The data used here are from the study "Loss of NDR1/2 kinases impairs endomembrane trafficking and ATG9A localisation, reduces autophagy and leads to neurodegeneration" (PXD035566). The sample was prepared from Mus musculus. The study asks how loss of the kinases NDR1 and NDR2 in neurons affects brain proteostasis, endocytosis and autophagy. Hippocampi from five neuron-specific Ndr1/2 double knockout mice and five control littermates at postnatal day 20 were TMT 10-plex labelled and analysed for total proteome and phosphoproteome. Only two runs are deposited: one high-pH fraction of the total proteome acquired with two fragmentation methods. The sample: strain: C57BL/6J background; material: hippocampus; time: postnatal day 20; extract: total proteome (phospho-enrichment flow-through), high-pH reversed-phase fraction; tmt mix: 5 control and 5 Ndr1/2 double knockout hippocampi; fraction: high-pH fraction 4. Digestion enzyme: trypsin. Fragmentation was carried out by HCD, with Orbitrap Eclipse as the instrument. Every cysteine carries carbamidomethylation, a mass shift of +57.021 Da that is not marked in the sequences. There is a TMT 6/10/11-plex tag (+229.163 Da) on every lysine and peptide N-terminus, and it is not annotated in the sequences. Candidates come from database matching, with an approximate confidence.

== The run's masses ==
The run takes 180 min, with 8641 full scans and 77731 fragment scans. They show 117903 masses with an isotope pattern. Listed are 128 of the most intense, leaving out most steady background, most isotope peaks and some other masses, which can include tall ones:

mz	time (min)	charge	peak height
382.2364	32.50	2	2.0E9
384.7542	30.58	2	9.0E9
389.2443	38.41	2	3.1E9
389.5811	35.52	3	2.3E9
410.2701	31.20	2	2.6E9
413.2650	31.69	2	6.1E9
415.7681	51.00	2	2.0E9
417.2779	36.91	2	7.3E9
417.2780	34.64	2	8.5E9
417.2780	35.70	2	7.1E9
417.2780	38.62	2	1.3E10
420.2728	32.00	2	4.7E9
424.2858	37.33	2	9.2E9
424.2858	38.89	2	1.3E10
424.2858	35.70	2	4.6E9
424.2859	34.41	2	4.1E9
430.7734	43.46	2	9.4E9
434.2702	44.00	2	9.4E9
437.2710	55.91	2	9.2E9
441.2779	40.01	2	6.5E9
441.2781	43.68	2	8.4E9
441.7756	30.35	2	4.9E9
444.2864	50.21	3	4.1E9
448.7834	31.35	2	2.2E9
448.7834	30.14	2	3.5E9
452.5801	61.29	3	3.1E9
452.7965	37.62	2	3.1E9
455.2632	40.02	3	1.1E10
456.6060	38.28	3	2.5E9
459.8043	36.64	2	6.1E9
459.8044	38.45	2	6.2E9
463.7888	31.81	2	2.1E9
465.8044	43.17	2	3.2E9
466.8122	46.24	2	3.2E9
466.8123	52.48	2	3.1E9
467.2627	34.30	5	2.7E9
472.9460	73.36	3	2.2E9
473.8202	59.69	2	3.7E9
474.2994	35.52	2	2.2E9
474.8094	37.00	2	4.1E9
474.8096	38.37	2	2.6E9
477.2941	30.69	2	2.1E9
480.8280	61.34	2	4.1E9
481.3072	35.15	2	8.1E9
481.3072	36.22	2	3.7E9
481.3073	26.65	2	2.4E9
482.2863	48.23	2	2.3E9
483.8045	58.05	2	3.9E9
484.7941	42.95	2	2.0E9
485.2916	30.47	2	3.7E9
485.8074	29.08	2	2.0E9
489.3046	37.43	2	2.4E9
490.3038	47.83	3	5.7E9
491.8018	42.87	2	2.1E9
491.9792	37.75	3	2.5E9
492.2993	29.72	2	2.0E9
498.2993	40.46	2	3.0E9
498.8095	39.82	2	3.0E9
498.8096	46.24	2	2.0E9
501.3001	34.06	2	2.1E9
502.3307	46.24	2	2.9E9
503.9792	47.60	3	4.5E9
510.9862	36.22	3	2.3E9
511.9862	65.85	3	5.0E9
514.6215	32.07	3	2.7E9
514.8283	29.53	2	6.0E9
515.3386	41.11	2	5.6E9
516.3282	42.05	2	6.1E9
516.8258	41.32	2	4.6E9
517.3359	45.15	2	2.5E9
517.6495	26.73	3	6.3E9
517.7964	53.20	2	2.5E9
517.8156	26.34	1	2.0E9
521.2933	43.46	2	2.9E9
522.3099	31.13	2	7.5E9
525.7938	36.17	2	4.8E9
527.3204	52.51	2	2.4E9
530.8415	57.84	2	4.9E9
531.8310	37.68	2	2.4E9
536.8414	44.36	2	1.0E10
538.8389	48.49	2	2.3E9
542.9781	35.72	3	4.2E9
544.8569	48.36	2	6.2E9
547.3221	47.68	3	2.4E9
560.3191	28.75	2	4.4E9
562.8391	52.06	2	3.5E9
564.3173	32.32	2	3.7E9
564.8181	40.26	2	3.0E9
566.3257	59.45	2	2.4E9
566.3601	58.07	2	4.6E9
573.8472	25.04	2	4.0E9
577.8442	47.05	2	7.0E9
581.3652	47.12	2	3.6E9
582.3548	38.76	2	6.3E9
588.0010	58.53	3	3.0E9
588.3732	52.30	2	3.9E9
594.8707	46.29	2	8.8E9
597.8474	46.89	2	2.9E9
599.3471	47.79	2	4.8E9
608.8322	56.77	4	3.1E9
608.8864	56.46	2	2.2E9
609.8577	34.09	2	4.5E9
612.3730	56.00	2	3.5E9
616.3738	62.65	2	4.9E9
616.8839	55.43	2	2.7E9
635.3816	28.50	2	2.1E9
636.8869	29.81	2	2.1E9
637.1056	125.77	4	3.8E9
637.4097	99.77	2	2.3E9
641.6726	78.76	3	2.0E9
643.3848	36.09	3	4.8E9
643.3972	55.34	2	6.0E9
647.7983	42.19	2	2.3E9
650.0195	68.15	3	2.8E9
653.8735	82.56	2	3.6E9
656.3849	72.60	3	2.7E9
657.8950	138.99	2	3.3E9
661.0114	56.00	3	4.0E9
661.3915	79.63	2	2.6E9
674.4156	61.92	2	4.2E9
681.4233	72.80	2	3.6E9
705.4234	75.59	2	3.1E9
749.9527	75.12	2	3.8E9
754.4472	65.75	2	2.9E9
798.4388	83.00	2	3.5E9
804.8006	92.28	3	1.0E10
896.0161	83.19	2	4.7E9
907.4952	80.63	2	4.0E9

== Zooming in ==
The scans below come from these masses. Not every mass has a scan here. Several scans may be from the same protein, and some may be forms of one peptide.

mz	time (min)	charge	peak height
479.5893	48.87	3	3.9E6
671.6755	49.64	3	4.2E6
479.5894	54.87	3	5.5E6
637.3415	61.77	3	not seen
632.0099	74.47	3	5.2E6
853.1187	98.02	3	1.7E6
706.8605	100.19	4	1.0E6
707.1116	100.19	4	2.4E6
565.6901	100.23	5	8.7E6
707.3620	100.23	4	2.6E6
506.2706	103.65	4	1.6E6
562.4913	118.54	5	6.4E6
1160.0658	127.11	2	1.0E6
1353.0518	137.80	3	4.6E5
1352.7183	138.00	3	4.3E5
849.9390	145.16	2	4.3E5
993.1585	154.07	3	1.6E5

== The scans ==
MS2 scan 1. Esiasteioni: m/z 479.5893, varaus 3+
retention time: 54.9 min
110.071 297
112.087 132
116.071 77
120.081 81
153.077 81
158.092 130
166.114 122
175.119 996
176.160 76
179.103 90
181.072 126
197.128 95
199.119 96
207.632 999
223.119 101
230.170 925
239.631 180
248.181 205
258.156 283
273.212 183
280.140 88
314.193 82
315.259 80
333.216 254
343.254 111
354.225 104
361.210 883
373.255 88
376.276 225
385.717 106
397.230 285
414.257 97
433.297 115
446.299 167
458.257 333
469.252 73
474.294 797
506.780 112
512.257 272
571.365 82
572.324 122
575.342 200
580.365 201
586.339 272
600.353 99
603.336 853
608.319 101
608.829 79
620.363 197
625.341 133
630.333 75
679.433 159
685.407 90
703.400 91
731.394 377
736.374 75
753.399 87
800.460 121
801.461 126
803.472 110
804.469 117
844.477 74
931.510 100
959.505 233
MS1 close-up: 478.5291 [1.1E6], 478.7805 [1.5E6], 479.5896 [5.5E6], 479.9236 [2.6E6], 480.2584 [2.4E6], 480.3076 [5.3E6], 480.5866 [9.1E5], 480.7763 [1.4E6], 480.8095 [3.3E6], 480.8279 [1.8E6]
Peaks accounted for:
R-NH3 immonium 112.087
y1-NH3+ 158.092
y2++ 166.114
y1+ 175.119
y3-CH4SO++ 207.632
cleaved tag 230.170
y3++ 239.631
y2-NH3+ 314.193
a1+ 333.216
b1+ 361.210
y3-CH4SO+ 414.257
a2+ 446.299
precursor-CH4SO+++ 458.257
b2+ 474.294
a3+ 575.342
b3+ 603.336
a4+ 703.400
b4+ 731.394
b5+ 844.477
a6+ 931.510
b6+ 959.505
Ranking: {"MLEQLDM(+15.99)RR": "99%"}

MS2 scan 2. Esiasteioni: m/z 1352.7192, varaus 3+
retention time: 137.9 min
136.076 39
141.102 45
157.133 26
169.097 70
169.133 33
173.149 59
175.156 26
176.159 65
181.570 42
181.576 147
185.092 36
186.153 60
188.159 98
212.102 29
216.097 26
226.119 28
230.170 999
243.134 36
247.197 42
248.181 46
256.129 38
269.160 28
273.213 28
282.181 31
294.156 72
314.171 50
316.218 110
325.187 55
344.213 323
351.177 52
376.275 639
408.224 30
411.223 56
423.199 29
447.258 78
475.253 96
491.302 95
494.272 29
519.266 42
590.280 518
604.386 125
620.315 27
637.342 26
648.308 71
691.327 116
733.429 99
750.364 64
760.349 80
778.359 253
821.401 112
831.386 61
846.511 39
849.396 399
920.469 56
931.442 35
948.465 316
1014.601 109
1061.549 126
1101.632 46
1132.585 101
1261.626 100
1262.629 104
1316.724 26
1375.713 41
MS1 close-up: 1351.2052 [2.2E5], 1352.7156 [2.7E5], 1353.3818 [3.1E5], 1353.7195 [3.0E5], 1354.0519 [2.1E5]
Peaks accounted for:
Y immonium 136.076
int. PA-CO 141.102
int. PA 169.097
int. SP 185.092
int. GPG 212.102
int. SQ 216.097
int. PAG 226.119
cleaved tag 230.170
int. EI 243.134
int. SPA 256.129
int. IPA 282.181
int. LAE 314.171
a1+ 316.218
int. PVQ 325.187
b1+ 344.213
y1+ 376.275
int. AEIP 411.223
a2+ 447.258
b2+ 475.253
y2+ 491.302
b3+ 590.280
y3+ 604.386
b4+ 691.327
y4+ 733.429
a5+ 750.364
b5-H2O+ 760.349
b5+ 778.359
a6+ 821.401
b6-H2O+ 831.386
y5+ 846.511
b6+ 849.396
a7+ 920.469
b7-NH3+ 931.442
b7+ 948.465
y7+ 1014.601
b8+ 1061.549
y8+ 1101.632
b9+ 1132.585
b10+ 1261.626
b10+ 13C 1262.629
y10+ 1316.724
Ranking: {"NMDTSAVLAEIPAGPGREPVQTLYSQSPALELDK": "99%"}

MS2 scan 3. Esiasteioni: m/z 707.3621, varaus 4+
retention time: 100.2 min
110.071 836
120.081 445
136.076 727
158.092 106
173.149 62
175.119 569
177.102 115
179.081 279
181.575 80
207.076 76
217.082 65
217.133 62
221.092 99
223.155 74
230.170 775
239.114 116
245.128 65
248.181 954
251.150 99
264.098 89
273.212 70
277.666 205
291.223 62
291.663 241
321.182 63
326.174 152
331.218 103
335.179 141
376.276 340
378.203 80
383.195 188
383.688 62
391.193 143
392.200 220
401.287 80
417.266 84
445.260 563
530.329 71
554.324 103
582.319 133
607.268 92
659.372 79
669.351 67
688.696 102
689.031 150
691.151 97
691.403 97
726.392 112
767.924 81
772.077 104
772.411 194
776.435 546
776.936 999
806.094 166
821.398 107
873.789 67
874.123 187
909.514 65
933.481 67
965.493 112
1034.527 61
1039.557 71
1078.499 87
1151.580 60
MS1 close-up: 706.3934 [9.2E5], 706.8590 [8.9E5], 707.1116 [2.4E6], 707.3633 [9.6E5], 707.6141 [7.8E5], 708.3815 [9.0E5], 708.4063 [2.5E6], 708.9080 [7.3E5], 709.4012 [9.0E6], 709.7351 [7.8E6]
Peaks accounted for:
H immonium 110.071
F immonium 120.081
y1-NH3+ 158.092
y1+ 175.119
cleaved tag 230.170
b3++ 291.663
y5-H2O++ 321.182
b4-H2O++ 326.174
b1+ 331.218
b4++ 335.179
b5-H2O++ 383.195
b5-NH3++ 383.688
b5++ 392.200
y3+ 401.287
a2+ 417.266
b2+ 445.260
y4+ 530.329
a3+ 554.324
b3+ 582.319
y5+ 659.372
b4+ 669.351
y12-NH3++ 767.924
y12++ 776.435
y12++ 13C 776.936
y7+ 909.514
Ranking: {"TNHSNIM(+15.99)DDPFIREHIEELLR via the M+2 peak": "99%"}

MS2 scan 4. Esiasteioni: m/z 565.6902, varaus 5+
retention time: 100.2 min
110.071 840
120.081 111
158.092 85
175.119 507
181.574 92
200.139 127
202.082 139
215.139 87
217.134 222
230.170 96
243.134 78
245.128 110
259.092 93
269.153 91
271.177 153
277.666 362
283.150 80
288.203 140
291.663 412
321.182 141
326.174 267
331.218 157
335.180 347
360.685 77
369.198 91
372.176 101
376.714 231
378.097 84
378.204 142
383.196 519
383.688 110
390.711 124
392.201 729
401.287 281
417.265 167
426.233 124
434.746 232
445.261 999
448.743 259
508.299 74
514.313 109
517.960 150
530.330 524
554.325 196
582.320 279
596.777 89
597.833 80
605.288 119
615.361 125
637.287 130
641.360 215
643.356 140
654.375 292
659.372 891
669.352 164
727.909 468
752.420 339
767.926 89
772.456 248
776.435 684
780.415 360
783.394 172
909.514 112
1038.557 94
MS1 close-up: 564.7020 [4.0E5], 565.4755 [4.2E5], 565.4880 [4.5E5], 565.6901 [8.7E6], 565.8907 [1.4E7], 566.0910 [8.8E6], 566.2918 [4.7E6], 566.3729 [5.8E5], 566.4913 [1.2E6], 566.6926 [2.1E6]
Peaks accounted for:
H immonium 110.071
F immonium 120.081
y1-NH3+ 158.092
y1+ 175.119
int. SN 202.082
int. IE-CO 215.139
int. PF-CO 217.134
cleaved tag 230.170
int. IE 243.134
int. PF 245.128
int. EE 259.092
y2-NH3+ 271.177
b3-NH3++ 283.150
y2+ 288.203
b3++ 291.663
y5-H2O++ 321.182
b4-H2O++ 326.174
b1+ 331.218
b4++ 335.180
int. IEE 372.176
int. M(+15.99)DD 378.097
b5-H2O++ 383.196
b5-NH3++ 383.688
b5++ 392.201
y3+ 401.287
a2+ 417.265
b2+ 445.261
b6++ 448.743
int. PFIR 514.313
y12+++ 517.960
y4+ 530.330
a3+ 554.325
b3+ 582.320
y9++ 597.833
b9++ 637.287
y5-H2O+ 641.360
int. PFIRE 643.356
y10++ 654.375
y5+ 659.372
b4+ 669.352
y11++ 727.909
y12-NH3++ 767.926
y6+ 772.456
y12++ 776.435
int. PFIREH 780.415
b5+ 783.394
y7+ 909.514
y8+ 1038.557
Ranking: {"TNHSNIM(+15.99)DDPFIREHIEELLR": "99%"}

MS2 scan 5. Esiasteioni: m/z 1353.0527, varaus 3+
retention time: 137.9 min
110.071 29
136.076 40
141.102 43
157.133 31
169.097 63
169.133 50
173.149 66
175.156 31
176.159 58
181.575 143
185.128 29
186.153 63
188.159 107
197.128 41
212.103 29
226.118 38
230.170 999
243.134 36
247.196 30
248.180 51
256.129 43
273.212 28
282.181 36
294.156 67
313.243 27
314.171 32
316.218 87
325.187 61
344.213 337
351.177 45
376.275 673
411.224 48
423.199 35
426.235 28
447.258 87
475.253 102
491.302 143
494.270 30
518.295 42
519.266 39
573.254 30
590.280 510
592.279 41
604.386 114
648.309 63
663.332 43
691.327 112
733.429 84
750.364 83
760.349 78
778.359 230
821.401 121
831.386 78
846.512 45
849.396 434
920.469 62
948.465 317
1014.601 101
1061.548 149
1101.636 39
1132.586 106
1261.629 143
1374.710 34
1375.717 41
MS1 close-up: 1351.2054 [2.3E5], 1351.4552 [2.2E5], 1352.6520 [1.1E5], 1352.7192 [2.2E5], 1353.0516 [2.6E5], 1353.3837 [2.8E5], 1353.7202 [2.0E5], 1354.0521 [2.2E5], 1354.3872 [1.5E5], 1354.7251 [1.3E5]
Peaks accounted for:
Y immonium 136.076
int. PA-CO 141.102
int. LA-CO 157.133
int. PA 169.097
int. PV-CO 169.133
int. LA 185.128
int. PV 197.128
int. GPG 212.103
int. PAG 226.118
cleaved tag 230.170
int. EI 243.134
int. SPA 256.129
int. IPA 282.181
int. LAE 314.171
a1+ 316.218
int. PVQ 325.187
b1+ 344.213
y1+ 376.275
int. AEIP 411.224
int. PVQT 426.235
a2+ 447.258
b2+ 475.253
y2+ 491.302
b3-NH3+ 573.254
b3+ 590.280
y3+ 604.386
a4+ 663.332
b4+ 691.327
y4+ 733.429
a5+ 750.364
b5-H2O+ 760.349
b5+ 778.359
a6+ 821.401
b6-H2O+ 831.386
y5+ 846.512
b6+ 849.396
a7+ 920.469
b7+ 948.465
y7+ 1014.601
b8+ 1061.548
y8+ 1101.636
b9+ 1132.586
b10+ 1261.629
b11+ 1374.710
b11+ 13C 1375.717
Ranking: {"NMDTSAVLAEIPAGPGREPVQTLYSQSPALELDK via the M+1 peak": "98%"}

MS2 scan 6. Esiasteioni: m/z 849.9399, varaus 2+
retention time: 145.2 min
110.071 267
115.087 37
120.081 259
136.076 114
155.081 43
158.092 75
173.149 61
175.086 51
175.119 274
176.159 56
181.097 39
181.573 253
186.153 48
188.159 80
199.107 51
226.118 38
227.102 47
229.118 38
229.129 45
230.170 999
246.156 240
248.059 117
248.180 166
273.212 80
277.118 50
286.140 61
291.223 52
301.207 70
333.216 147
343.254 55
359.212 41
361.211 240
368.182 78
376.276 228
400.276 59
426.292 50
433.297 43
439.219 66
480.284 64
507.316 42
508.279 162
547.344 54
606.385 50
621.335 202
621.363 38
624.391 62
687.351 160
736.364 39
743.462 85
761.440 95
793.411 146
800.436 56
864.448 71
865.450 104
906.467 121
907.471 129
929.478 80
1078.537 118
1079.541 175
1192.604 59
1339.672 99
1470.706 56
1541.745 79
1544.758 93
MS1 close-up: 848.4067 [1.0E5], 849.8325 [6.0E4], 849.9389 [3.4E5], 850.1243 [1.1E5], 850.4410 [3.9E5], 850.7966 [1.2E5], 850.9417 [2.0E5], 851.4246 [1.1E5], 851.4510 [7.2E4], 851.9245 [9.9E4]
Peaks accounted for:
F immonium 120.081
y1-NH3+ 158.092
y1+ 175.119
y2-NH3+ 229.129
cleaved tag 230.170
y2+ 246.156
int. LGD 286.140
a1+ 333.216
b1+ 361.211
a2+ 480.284
b2+ 508.279
y5+ 621.335
b3+ 621.363
y6+ 736.364
b5+ 793.411
b6+ 864.448
y8+ 906.467
y8+ 13C 907.471
b8+ 1078.537
Ranking: {"MFLGDAVDVFEAR": "99%"}

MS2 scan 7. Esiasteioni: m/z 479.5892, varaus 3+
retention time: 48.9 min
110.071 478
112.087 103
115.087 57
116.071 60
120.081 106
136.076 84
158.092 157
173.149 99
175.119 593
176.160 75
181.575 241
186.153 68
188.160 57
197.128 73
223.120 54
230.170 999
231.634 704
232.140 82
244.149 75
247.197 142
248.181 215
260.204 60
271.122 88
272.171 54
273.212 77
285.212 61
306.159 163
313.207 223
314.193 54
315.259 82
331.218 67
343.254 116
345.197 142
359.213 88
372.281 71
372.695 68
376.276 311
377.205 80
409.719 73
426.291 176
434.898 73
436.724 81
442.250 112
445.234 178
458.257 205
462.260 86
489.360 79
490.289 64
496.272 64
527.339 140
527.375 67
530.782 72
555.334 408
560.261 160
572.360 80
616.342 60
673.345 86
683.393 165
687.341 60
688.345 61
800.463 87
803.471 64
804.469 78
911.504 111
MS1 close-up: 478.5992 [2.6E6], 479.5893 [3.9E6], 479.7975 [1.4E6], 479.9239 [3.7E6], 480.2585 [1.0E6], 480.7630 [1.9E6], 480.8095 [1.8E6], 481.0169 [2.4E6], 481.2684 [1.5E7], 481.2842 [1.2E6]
Peaks accounted for:
R-NH3 immonium 112.087
y1-NH3+ 158.092
y1+ 175.119
y3-NH3++ 223.120
cleaved tag 230.170
y3++ 231.634
y2-H2O+ 313.207
y2-NH3+ 314.193
y2+ 331.218
b1+ 377.205
y6++ 409.719
b2-CH4SO+ 426.291
y3-NH3+ 445.234
precursor-CH4SO+++ 458.257
y3+ 462.260
b2+ 490.289
y8++ 530.782
b3-CH4SO+ 555.334
y4-NH3+ 560.261
y5-NH3+ 673.345
b4-CH4SO+ 683.393
b6-CH4SO+ 911.504
Ranking: {"M(+15.99)LEQLDMRR": "99%"}

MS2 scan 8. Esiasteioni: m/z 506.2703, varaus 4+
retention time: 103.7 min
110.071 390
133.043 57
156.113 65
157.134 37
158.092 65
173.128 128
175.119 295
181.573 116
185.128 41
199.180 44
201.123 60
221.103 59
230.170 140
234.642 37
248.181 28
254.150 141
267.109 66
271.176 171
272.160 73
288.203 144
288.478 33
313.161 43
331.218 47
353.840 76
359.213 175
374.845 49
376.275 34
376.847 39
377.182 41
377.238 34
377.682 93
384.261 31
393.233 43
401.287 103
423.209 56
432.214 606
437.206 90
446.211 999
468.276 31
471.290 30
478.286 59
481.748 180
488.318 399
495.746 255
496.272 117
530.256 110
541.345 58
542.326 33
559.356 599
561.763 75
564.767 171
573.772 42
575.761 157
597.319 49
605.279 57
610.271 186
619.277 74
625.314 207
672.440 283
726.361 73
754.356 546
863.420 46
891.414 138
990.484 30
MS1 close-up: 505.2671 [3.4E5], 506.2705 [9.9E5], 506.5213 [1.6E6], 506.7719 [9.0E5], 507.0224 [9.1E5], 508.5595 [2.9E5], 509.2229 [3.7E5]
Peaks accounted for:
H immonium 110.071
C(cam) immonium 133.043
int. LA-CO 157.134
y1-NH3+ 158.092
int. SI-CO 173.128
y1+ 175.119
int. LA 185.128
int. SI 201.123
cleaved tag 230.170
int. LAS-H2O 254.150
int. HE 267.109
y2-NH3+ 271.176
int. LAS 272.160
y2+ 288.203
b3++ 313.161
a1+ 331.218
b1+ 359.213
b4++ 377.682
y3-NH3+ 384.261
y3+ 401.287
b5-H2O++ 437.206
b5++ 446.211
a2+ 468.276
y4-NH3+ 471.290
y4+ 488.318
b6++ 495.746
b2+ 496.272
y5-H2O+ 541.345
y5-NH3+ 542.326
y5+ 559.356
b7++ 575.761
a3+ 597.319
b8-H2O++ 610.271
b8++ 619.277
b3+ 625.314
y6+ 672.440
a4+ 726.361
b4+ 754.356
a5+ 863.420
b5+ 891.414
b6+ 990.484
Ranking: {"EHEEHVCSILASLLR": "99%"}

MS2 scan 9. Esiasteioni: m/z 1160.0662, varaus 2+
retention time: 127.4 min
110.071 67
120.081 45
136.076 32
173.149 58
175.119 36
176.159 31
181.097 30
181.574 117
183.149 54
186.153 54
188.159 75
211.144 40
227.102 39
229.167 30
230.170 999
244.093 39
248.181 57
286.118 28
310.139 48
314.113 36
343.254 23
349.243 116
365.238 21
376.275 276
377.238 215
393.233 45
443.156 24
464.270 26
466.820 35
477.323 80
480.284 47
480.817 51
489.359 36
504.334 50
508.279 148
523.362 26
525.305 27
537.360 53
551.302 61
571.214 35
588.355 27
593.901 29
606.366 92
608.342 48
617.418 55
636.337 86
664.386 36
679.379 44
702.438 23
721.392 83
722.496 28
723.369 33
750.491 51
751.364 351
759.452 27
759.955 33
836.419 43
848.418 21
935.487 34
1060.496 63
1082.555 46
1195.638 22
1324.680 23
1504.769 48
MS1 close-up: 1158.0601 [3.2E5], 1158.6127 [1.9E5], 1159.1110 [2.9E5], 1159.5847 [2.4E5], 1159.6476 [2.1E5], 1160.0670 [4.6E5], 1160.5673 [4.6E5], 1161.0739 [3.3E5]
Peaks accounted for:
F immonium 120.081
cleaved tag 230.170
a1+ 349.243
y1+ 376.275
b1+ 377.238
y2+ 477.323
a2+ 480.284
b2+ 508.279
y3-H2O+ 588.355
y3+ 606.366
a3+ 608.342
b3+ 636.337
y4+ 721.392
a4+ 723.369
b4+ 751.364
y5+ 836.419
b5+ 848.418
y6+ 935.487
b7-CH4SO+ 1060.496
y7+ 1082.555
y8+ 1195.638
y9+ 1324.680
y11-CH4SO+ 1504.769
Ranking: {"FMQDPM(+15.99)EIFVDDETK": "99%"}

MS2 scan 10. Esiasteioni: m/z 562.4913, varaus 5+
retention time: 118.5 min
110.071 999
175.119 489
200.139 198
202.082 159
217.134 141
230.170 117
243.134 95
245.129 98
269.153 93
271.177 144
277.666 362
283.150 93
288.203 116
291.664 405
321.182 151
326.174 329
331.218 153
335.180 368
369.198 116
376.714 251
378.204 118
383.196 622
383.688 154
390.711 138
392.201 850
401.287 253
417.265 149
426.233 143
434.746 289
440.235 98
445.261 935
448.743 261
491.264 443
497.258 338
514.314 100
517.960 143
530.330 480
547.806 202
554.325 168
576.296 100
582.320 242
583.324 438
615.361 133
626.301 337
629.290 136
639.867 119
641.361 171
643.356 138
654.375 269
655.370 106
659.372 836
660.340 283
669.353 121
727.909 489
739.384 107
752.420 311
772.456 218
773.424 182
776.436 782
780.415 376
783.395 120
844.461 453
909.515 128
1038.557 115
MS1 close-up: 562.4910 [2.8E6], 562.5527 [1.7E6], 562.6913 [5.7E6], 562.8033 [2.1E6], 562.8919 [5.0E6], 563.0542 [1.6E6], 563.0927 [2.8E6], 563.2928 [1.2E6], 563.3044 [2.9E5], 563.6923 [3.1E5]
Relative to scan 4, the neutral mass is about 15.99 Da lighter. The peaks in common include that scan's y5+, y6+, y7+, y8+, y10++, y11++, y12++ and y12+++. Shifted by that mass, divided by the ion's charge: that scan's b9++ to 629.290.
Peaks accounted for:
H immonium 110.071
y1+ 175.119
int. SN 202.082
int. PF-CO 217.134
cleaved tag 230.170
int. IE 243.134
int. PF 245.129
y2-NH3+ 271.177
b3-NH3++ 283.150
y2+ 288.203
b3++ 291.664
y5-H2O++ 321.182
b4-H2O++ 326.174
b1+ 331.218
b4++ 335.180
b5-H2O++ 383.196
b5-NH3++ 383.688
b5++ 392.201
y3+ 401.287
a2+ 417.265
b6-NH3++ 440.235
b2+ 445.261
b6++ 448.743
int. PFIR 514.314
y12+++ 517.960
y4+ 530.330
a3+ 554.325
b3+ 582.320
b9++ 629.290
y5-H2O+ 641.361
int. PFIRE 643.356
y10++ 654.375
y5+ 659.372
b4+ 669.353
y11++ 727.909
y6+ 772.456
y12++ 776.436
int. PFIREH 780.415
b5+ 783.395
y7+ 909.515
y8+ 1038.557
Ranking: {"TNHSNIMDDPFIREHIEELLR": "99%"}
Likely also present: TEAEIAHIALETLEGHQR [z=4] - y4+ 497.258, y5+ 626.301, b4+ 660.340, y6+ 739.384, b5+ 773.424, b6+ 844.461

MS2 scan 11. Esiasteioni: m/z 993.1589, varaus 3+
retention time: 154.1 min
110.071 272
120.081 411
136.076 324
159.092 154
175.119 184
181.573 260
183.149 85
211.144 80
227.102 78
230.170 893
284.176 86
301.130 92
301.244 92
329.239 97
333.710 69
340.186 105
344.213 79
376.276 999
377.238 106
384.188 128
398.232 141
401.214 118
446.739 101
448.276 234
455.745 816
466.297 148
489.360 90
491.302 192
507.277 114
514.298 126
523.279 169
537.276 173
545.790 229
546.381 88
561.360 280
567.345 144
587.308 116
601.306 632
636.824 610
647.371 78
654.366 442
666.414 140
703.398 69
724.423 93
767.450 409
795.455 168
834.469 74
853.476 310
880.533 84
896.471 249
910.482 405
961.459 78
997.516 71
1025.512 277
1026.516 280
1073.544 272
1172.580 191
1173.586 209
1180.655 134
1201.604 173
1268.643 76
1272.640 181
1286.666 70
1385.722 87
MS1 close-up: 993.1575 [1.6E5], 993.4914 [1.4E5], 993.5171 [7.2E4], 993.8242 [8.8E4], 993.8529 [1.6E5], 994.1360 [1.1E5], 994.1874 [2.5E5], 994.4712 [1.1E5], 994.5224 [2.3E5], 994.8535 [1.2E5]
Peaks accounted for:
H immonium 110.071
F immonium 120.081
Y immonium 136.076
y1+ 175.119
cleaved tag 230.170
int. PLE 340.186
b1+ 377.238
y3-NH3+ 384.188
y3+ 401.214
b2+ 448.276
y4+ 514.298
b3+ 561.360
b4+ 724.423
y7+ 853.476
b6+ 896.471
a7+ 997.516
b7+ 1025.512
b7+ 13C 1026.516
b8+ 1172.580
b8+ 13C 1173.586
Ranking: {"FAIYGDEFIFYDYNHPLELPER": "99%"}
Likely also present: VHTVEDYQAIVDAEWNILYDK [z=3] - y1+ 376.276, b2+ 466.297, y2+ 491.302, b3+ 567.345, y3+ 654.366, b4+ 666.414, y4+ 767.450, b5+ 795.455, y5+ 880.533, b6+ 910.482, b7+ 1073.544, y7+ 1180.655, b8+ 1201.604, b9+ 1272.640, b10+ 1385.722

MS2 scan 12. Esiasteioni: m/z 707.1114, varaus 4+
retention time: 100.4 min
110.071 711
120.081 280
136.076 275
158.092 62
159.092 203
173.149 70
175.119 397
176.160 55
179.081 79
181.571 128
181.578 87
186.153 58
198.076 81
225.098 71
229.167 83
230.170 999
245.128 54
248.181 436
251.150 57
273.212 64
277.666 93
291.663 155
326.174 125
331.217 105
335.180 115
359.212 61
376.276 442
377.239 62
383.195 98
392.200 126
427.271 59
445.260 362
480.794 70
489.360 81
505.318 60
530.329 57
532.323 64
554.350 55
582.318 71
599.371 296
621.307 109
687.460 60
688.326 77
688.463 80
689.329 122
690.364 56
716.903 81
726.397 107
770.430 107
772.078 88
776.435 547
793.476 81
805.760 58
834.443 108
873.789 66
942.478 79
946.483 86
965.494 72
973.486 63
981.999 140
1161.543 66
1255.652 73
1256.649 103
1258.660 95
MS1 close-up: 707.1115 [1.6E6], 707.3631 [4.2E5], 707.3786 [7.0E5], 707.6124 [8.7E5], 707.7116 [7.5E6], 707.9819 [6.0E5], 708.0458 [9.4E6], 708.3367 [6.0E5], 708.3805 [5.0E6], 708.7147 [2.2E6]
Peaks accounted for:
H immonium 110.071
F immonium 120.081
y1-NH3+ 158.092
y1+ 175.119
cleaved tag 230.170
b3++ 291.663
b4-H2O++ 326.174
b1+ 331.217
b4++ 335.180
b5-H2O++ 383.195
b5++ 392.200
b2+ 445.260
y4+ 530.329
b3+ 582.318
y12++ 776.435
Ranking: {"TNHSNIM(+15.99)DDPFIREHIEELLR via the M+1 peak": "85%"}

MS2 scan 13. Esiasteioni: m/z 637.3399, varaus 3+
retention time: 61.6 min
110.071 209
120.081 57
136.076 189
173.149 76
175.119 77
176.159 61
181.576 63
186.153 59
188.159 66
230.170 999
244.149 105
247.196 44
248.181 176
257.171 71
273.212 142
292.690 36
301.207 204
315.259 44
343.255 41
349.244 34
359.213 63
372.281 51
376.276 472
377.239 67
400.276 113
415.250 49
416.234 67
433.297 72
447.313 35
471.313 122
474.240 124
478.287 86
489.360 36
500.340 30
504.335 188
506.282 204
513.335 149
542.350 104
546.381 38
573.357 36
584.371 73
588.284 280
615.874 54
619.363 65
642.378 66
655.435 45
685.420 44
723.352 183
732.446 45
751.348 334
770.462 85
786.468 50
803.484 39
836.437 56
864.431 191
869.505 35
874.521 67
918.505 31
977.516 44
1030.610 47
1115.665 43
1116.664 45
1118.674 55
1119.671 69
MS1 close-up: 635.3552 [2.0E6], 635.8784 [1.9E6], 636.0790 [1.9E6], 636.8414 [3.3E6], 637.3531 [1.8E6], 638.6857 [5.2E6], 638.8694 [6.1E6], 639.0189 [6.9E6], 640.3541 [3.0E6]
Peaks accounted for:
H immonium 110.071
Y immonium 136.076
cleaved tag 230.170
y2++ 257.171
y3++ 292.690
b1+ 359.213
y1+ 376.276
b2+ 474.240
y2+ 513.335
y3+ 584.371
b3+ 588.284
y4+ 685.420
a4+ 723.352
b4+ 751.348
y5+ 786.468
a5+ 836.437
b5+ 864.431
y6-CH4SO+ 869.505
b6+ 977.516
Ranking: {"EDNYIIM(+15.99)TTAHK": "99%"}
Likely also present: AVAALDGAK [z=2] - b2+ 400.276, y2+ 447.313, b3+ 471.313, y3+ 504.335, b4+ 542.350, y4+ 619.363, b5+ 655.435, y5+ 732.446, b6+ 770.462, y6+ 803.484, y7+ 874.521

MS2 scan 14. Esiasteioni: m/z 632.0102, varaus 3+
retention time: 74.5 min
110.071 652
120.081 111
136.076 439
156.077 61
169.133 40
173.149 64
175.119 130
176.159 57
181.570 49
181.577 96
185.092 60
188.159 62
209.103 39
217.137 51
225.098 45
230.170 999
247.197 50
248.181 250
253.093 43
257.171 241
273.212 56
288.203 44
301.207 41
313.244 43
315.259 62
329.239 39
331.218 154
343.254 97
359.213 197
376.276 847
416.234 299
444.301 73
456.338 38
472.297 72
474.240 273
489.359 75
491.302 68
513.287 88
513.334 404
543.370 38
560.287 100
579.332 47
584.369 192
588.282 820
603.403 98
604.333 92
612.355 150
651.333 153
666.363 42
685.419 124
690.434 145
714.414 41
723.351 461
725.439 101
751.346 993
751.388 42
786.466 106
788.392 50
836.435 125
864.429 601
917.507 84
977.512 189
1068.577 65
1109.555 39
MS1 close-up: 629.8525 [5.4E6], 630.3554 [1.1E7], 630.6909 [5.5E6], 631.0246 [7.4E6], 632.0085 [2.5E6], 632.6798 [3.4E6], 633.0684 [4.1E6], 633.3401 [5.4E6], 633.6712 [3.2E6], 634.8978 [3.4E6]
Compared with scan 13, the neutral mass is about 15.99 Da lighter. Shared peaks include scan 13's b5+, b6+, y1+, y2+, y2++, y3+, y4+ and y5+.
Peaks accounted for:
H immonium 110.071
Y immonium 136.076
int. AH 209.103
cleaved tag 230.170
y2++ 257.171
a1+ 331.218
b1+ 359.213
y1+ 376.276
b2+ 474.240
y2+ 513.334
a3+ 560.287
y3+ 584.369
b3+ 588.282
y4+ 685.419
a4+ 723.351
b4+ 751.346
y5+ 786.466
a5+ 836.435
b5+ 864.429
y6+ 917.507
b6+ 977.512
Ranking: {"EDNYIIMTTAHK": "99%"}

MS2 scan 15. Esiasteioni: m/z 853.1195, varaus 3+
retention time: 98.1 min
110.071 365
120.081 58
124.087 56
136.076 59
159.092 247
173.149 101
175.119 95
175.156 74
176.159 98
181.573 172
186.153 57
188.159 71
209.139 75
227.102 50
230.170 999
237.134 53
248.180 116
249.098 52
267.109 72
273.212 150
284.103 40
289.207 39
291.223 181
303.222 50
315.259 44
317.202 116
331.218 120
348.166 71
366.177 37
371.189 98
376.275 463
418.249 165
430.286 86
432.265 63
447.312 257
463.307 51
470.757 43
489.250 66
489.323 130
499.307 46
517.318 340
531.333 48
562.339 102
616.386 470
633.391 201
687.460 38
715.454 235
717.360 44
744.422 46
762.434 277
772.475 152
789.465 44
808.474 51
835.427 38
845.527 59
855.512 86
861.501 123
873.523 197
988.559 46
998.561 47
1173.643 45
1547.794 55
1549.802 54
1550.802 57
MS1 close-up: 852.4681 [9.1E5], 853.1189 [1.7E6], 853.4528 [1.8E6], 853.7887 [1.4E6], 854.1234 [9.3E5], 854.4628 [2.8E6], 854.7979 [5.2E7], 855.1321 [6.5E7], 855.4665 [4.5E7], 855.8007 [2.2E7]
Peaks accounted for:
H immonium 110.071
W immonium 159.092
int. HV-CO 209.139
cleaved tag 230.170
int. HV 237.134
int. EH-H2O 249.098
int. EH 267.109
a1+ 303.222
y3++ 317.202
b1+ 331.218
int. EHV-H2O 348.166
int. EHV 366.177
y1+ 376.275
b2+ 418.249
y2-NH3+ 430.286
y2+ 447.312
a3+ 489.323
b3-H2O+ 499.307
b3+ 517.318
b4+ 616.386
y3+ 633.391
a5+ 687.460
b5+ 715.454
y4-H2O+ 744.422
y4+ 762.434
b6+ 772.475
a7+ 845.527
b7-H2O+ 855.512
y5+ 861.501
b7+ 873.523
y6+ 998.561
b9+ 1173.643
Ranking: {"TSVVVGTWNQEEHVEWAK": "99%"}

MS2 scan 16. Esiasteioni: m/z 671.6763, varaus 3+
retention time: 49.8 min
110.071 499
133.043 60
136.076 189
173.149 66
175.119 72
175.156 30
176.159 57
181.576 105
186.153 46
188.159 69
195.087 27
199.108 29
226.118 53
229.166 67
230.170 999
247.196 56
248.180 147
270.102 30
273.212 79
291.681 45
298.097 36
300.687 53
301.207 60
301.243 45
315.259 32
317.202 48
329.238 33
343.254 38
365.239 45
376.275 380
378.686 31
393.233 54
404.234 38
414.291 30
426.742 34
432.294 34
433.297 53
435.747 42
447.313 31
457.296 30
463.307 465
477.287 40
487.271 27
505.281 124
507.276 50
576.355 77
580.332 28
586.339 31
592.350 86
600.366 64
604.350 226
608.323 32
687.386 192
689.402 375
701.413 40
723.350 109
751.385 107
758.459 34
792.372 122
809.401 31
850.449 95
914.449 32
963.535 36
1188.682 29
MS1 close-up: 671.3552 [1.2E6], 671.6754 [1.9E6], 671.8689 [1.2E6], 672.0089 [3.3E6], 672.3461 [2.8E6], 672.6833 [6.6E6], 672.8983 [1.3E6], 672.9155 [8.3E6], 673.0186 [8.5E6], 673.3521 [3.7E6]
Peaks accounted for:
H immonium 110.071
C(cam) immonium 133.043
Y immonium 136.076
cleaved tag 230.170
int. CH-CO 270.102
int. CH 298.097
b1+ 317.202
y1+ 376.275
b2+ 404.234
y2+ 463.307
a3+ 477.287
b3-H2O+ 487.271
b3+ 505.281
a4+ 576.355
b4-H2O+ 586.339
y3+ 592.350
b4+ 604.350
b5-CH4SO+ 687.386
y4+ 689.402
b5+ 751.385
b6-CH4SO+ 850.449
b6+ 914.449
b7-CH4SO+ 963.535
Ranking: {"SSTVM(+15.99)YICHPESK": "99%"}

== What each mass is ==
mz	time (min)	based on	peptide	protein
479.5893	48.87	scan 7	M(+15.99)LEQLDMRR	Ddx39b (or a close relative)
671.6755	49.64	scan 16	SSTVM(+15.99)YICHPESK	Erlec1
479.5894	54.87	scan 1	MLEQLDM(+15.99)RR	Ddx39b (or a close relative)
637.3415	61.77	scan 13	EDNYIIM(+15.99)TTAHK	Erlec1
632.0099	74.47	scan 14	EDNYIIMTTAHK	Erlec1
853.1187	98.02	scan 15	TSVVVGTWNQEEHVEWAK	Erlec1
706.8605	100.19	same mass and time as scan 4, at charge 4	TNHSNIM(+15.99)DDPFIREHIEELLR	Cops2
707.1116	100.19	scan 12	TNHSNIM(+15.99)DDPFIREHIEELLR via the M+1 peak	Cops2
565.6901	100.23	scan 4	TNHSNIM(+15.99)DDPFIREHIEELLR	Cops2
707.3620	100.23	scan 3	TNHSNIM(+15.99)DDPFIREHIEELLR via the M+2 peak	Cops2
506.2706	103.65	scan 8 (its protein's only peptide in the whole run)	EHEEHVCSILASLLR	Ctnnbl1 (rests on one peptide)
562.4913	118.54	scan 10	TNHSNIMDDPFIREHIEELLR	Cops2
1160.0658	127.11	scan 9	FMQDPM(+15.99)EIFVDDETK	Ddx39b
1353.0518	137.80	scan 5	NMDTSAVLAEIPAGPGREPVQTLYSQSPALELDK via the M+1 peak	Nrbp1
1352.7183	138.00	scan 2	NMDTSAVLAEIPAGPGREPVQTLYSQSPALELDK	Nrbp1
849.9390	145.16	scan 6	MFLGDAVDVFEAR	Nup58
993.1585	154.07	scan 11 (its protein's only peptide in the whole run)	FAIYGDEFIFYDYNHPLELPER	Eef1akmt1 (rests on one peptide)

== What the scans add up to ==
- Scans 1, 7 and 9: 2 peptides of Spliceosome RNA helicase Ddx39b (Ddx39b, Q9Z1N5). These scans cover residues 201-209 and 242-256 of its 428 residues. 1 of the peptides could also come from a close relative.
- Scans 13, 14, 15 and 16: 3 peptides of Endoplasmic reticulum lectin 1 (Erlec1, Q8VEH8). These scans cover residues 63-74, 208-220 and 374-391 of its 483 residues.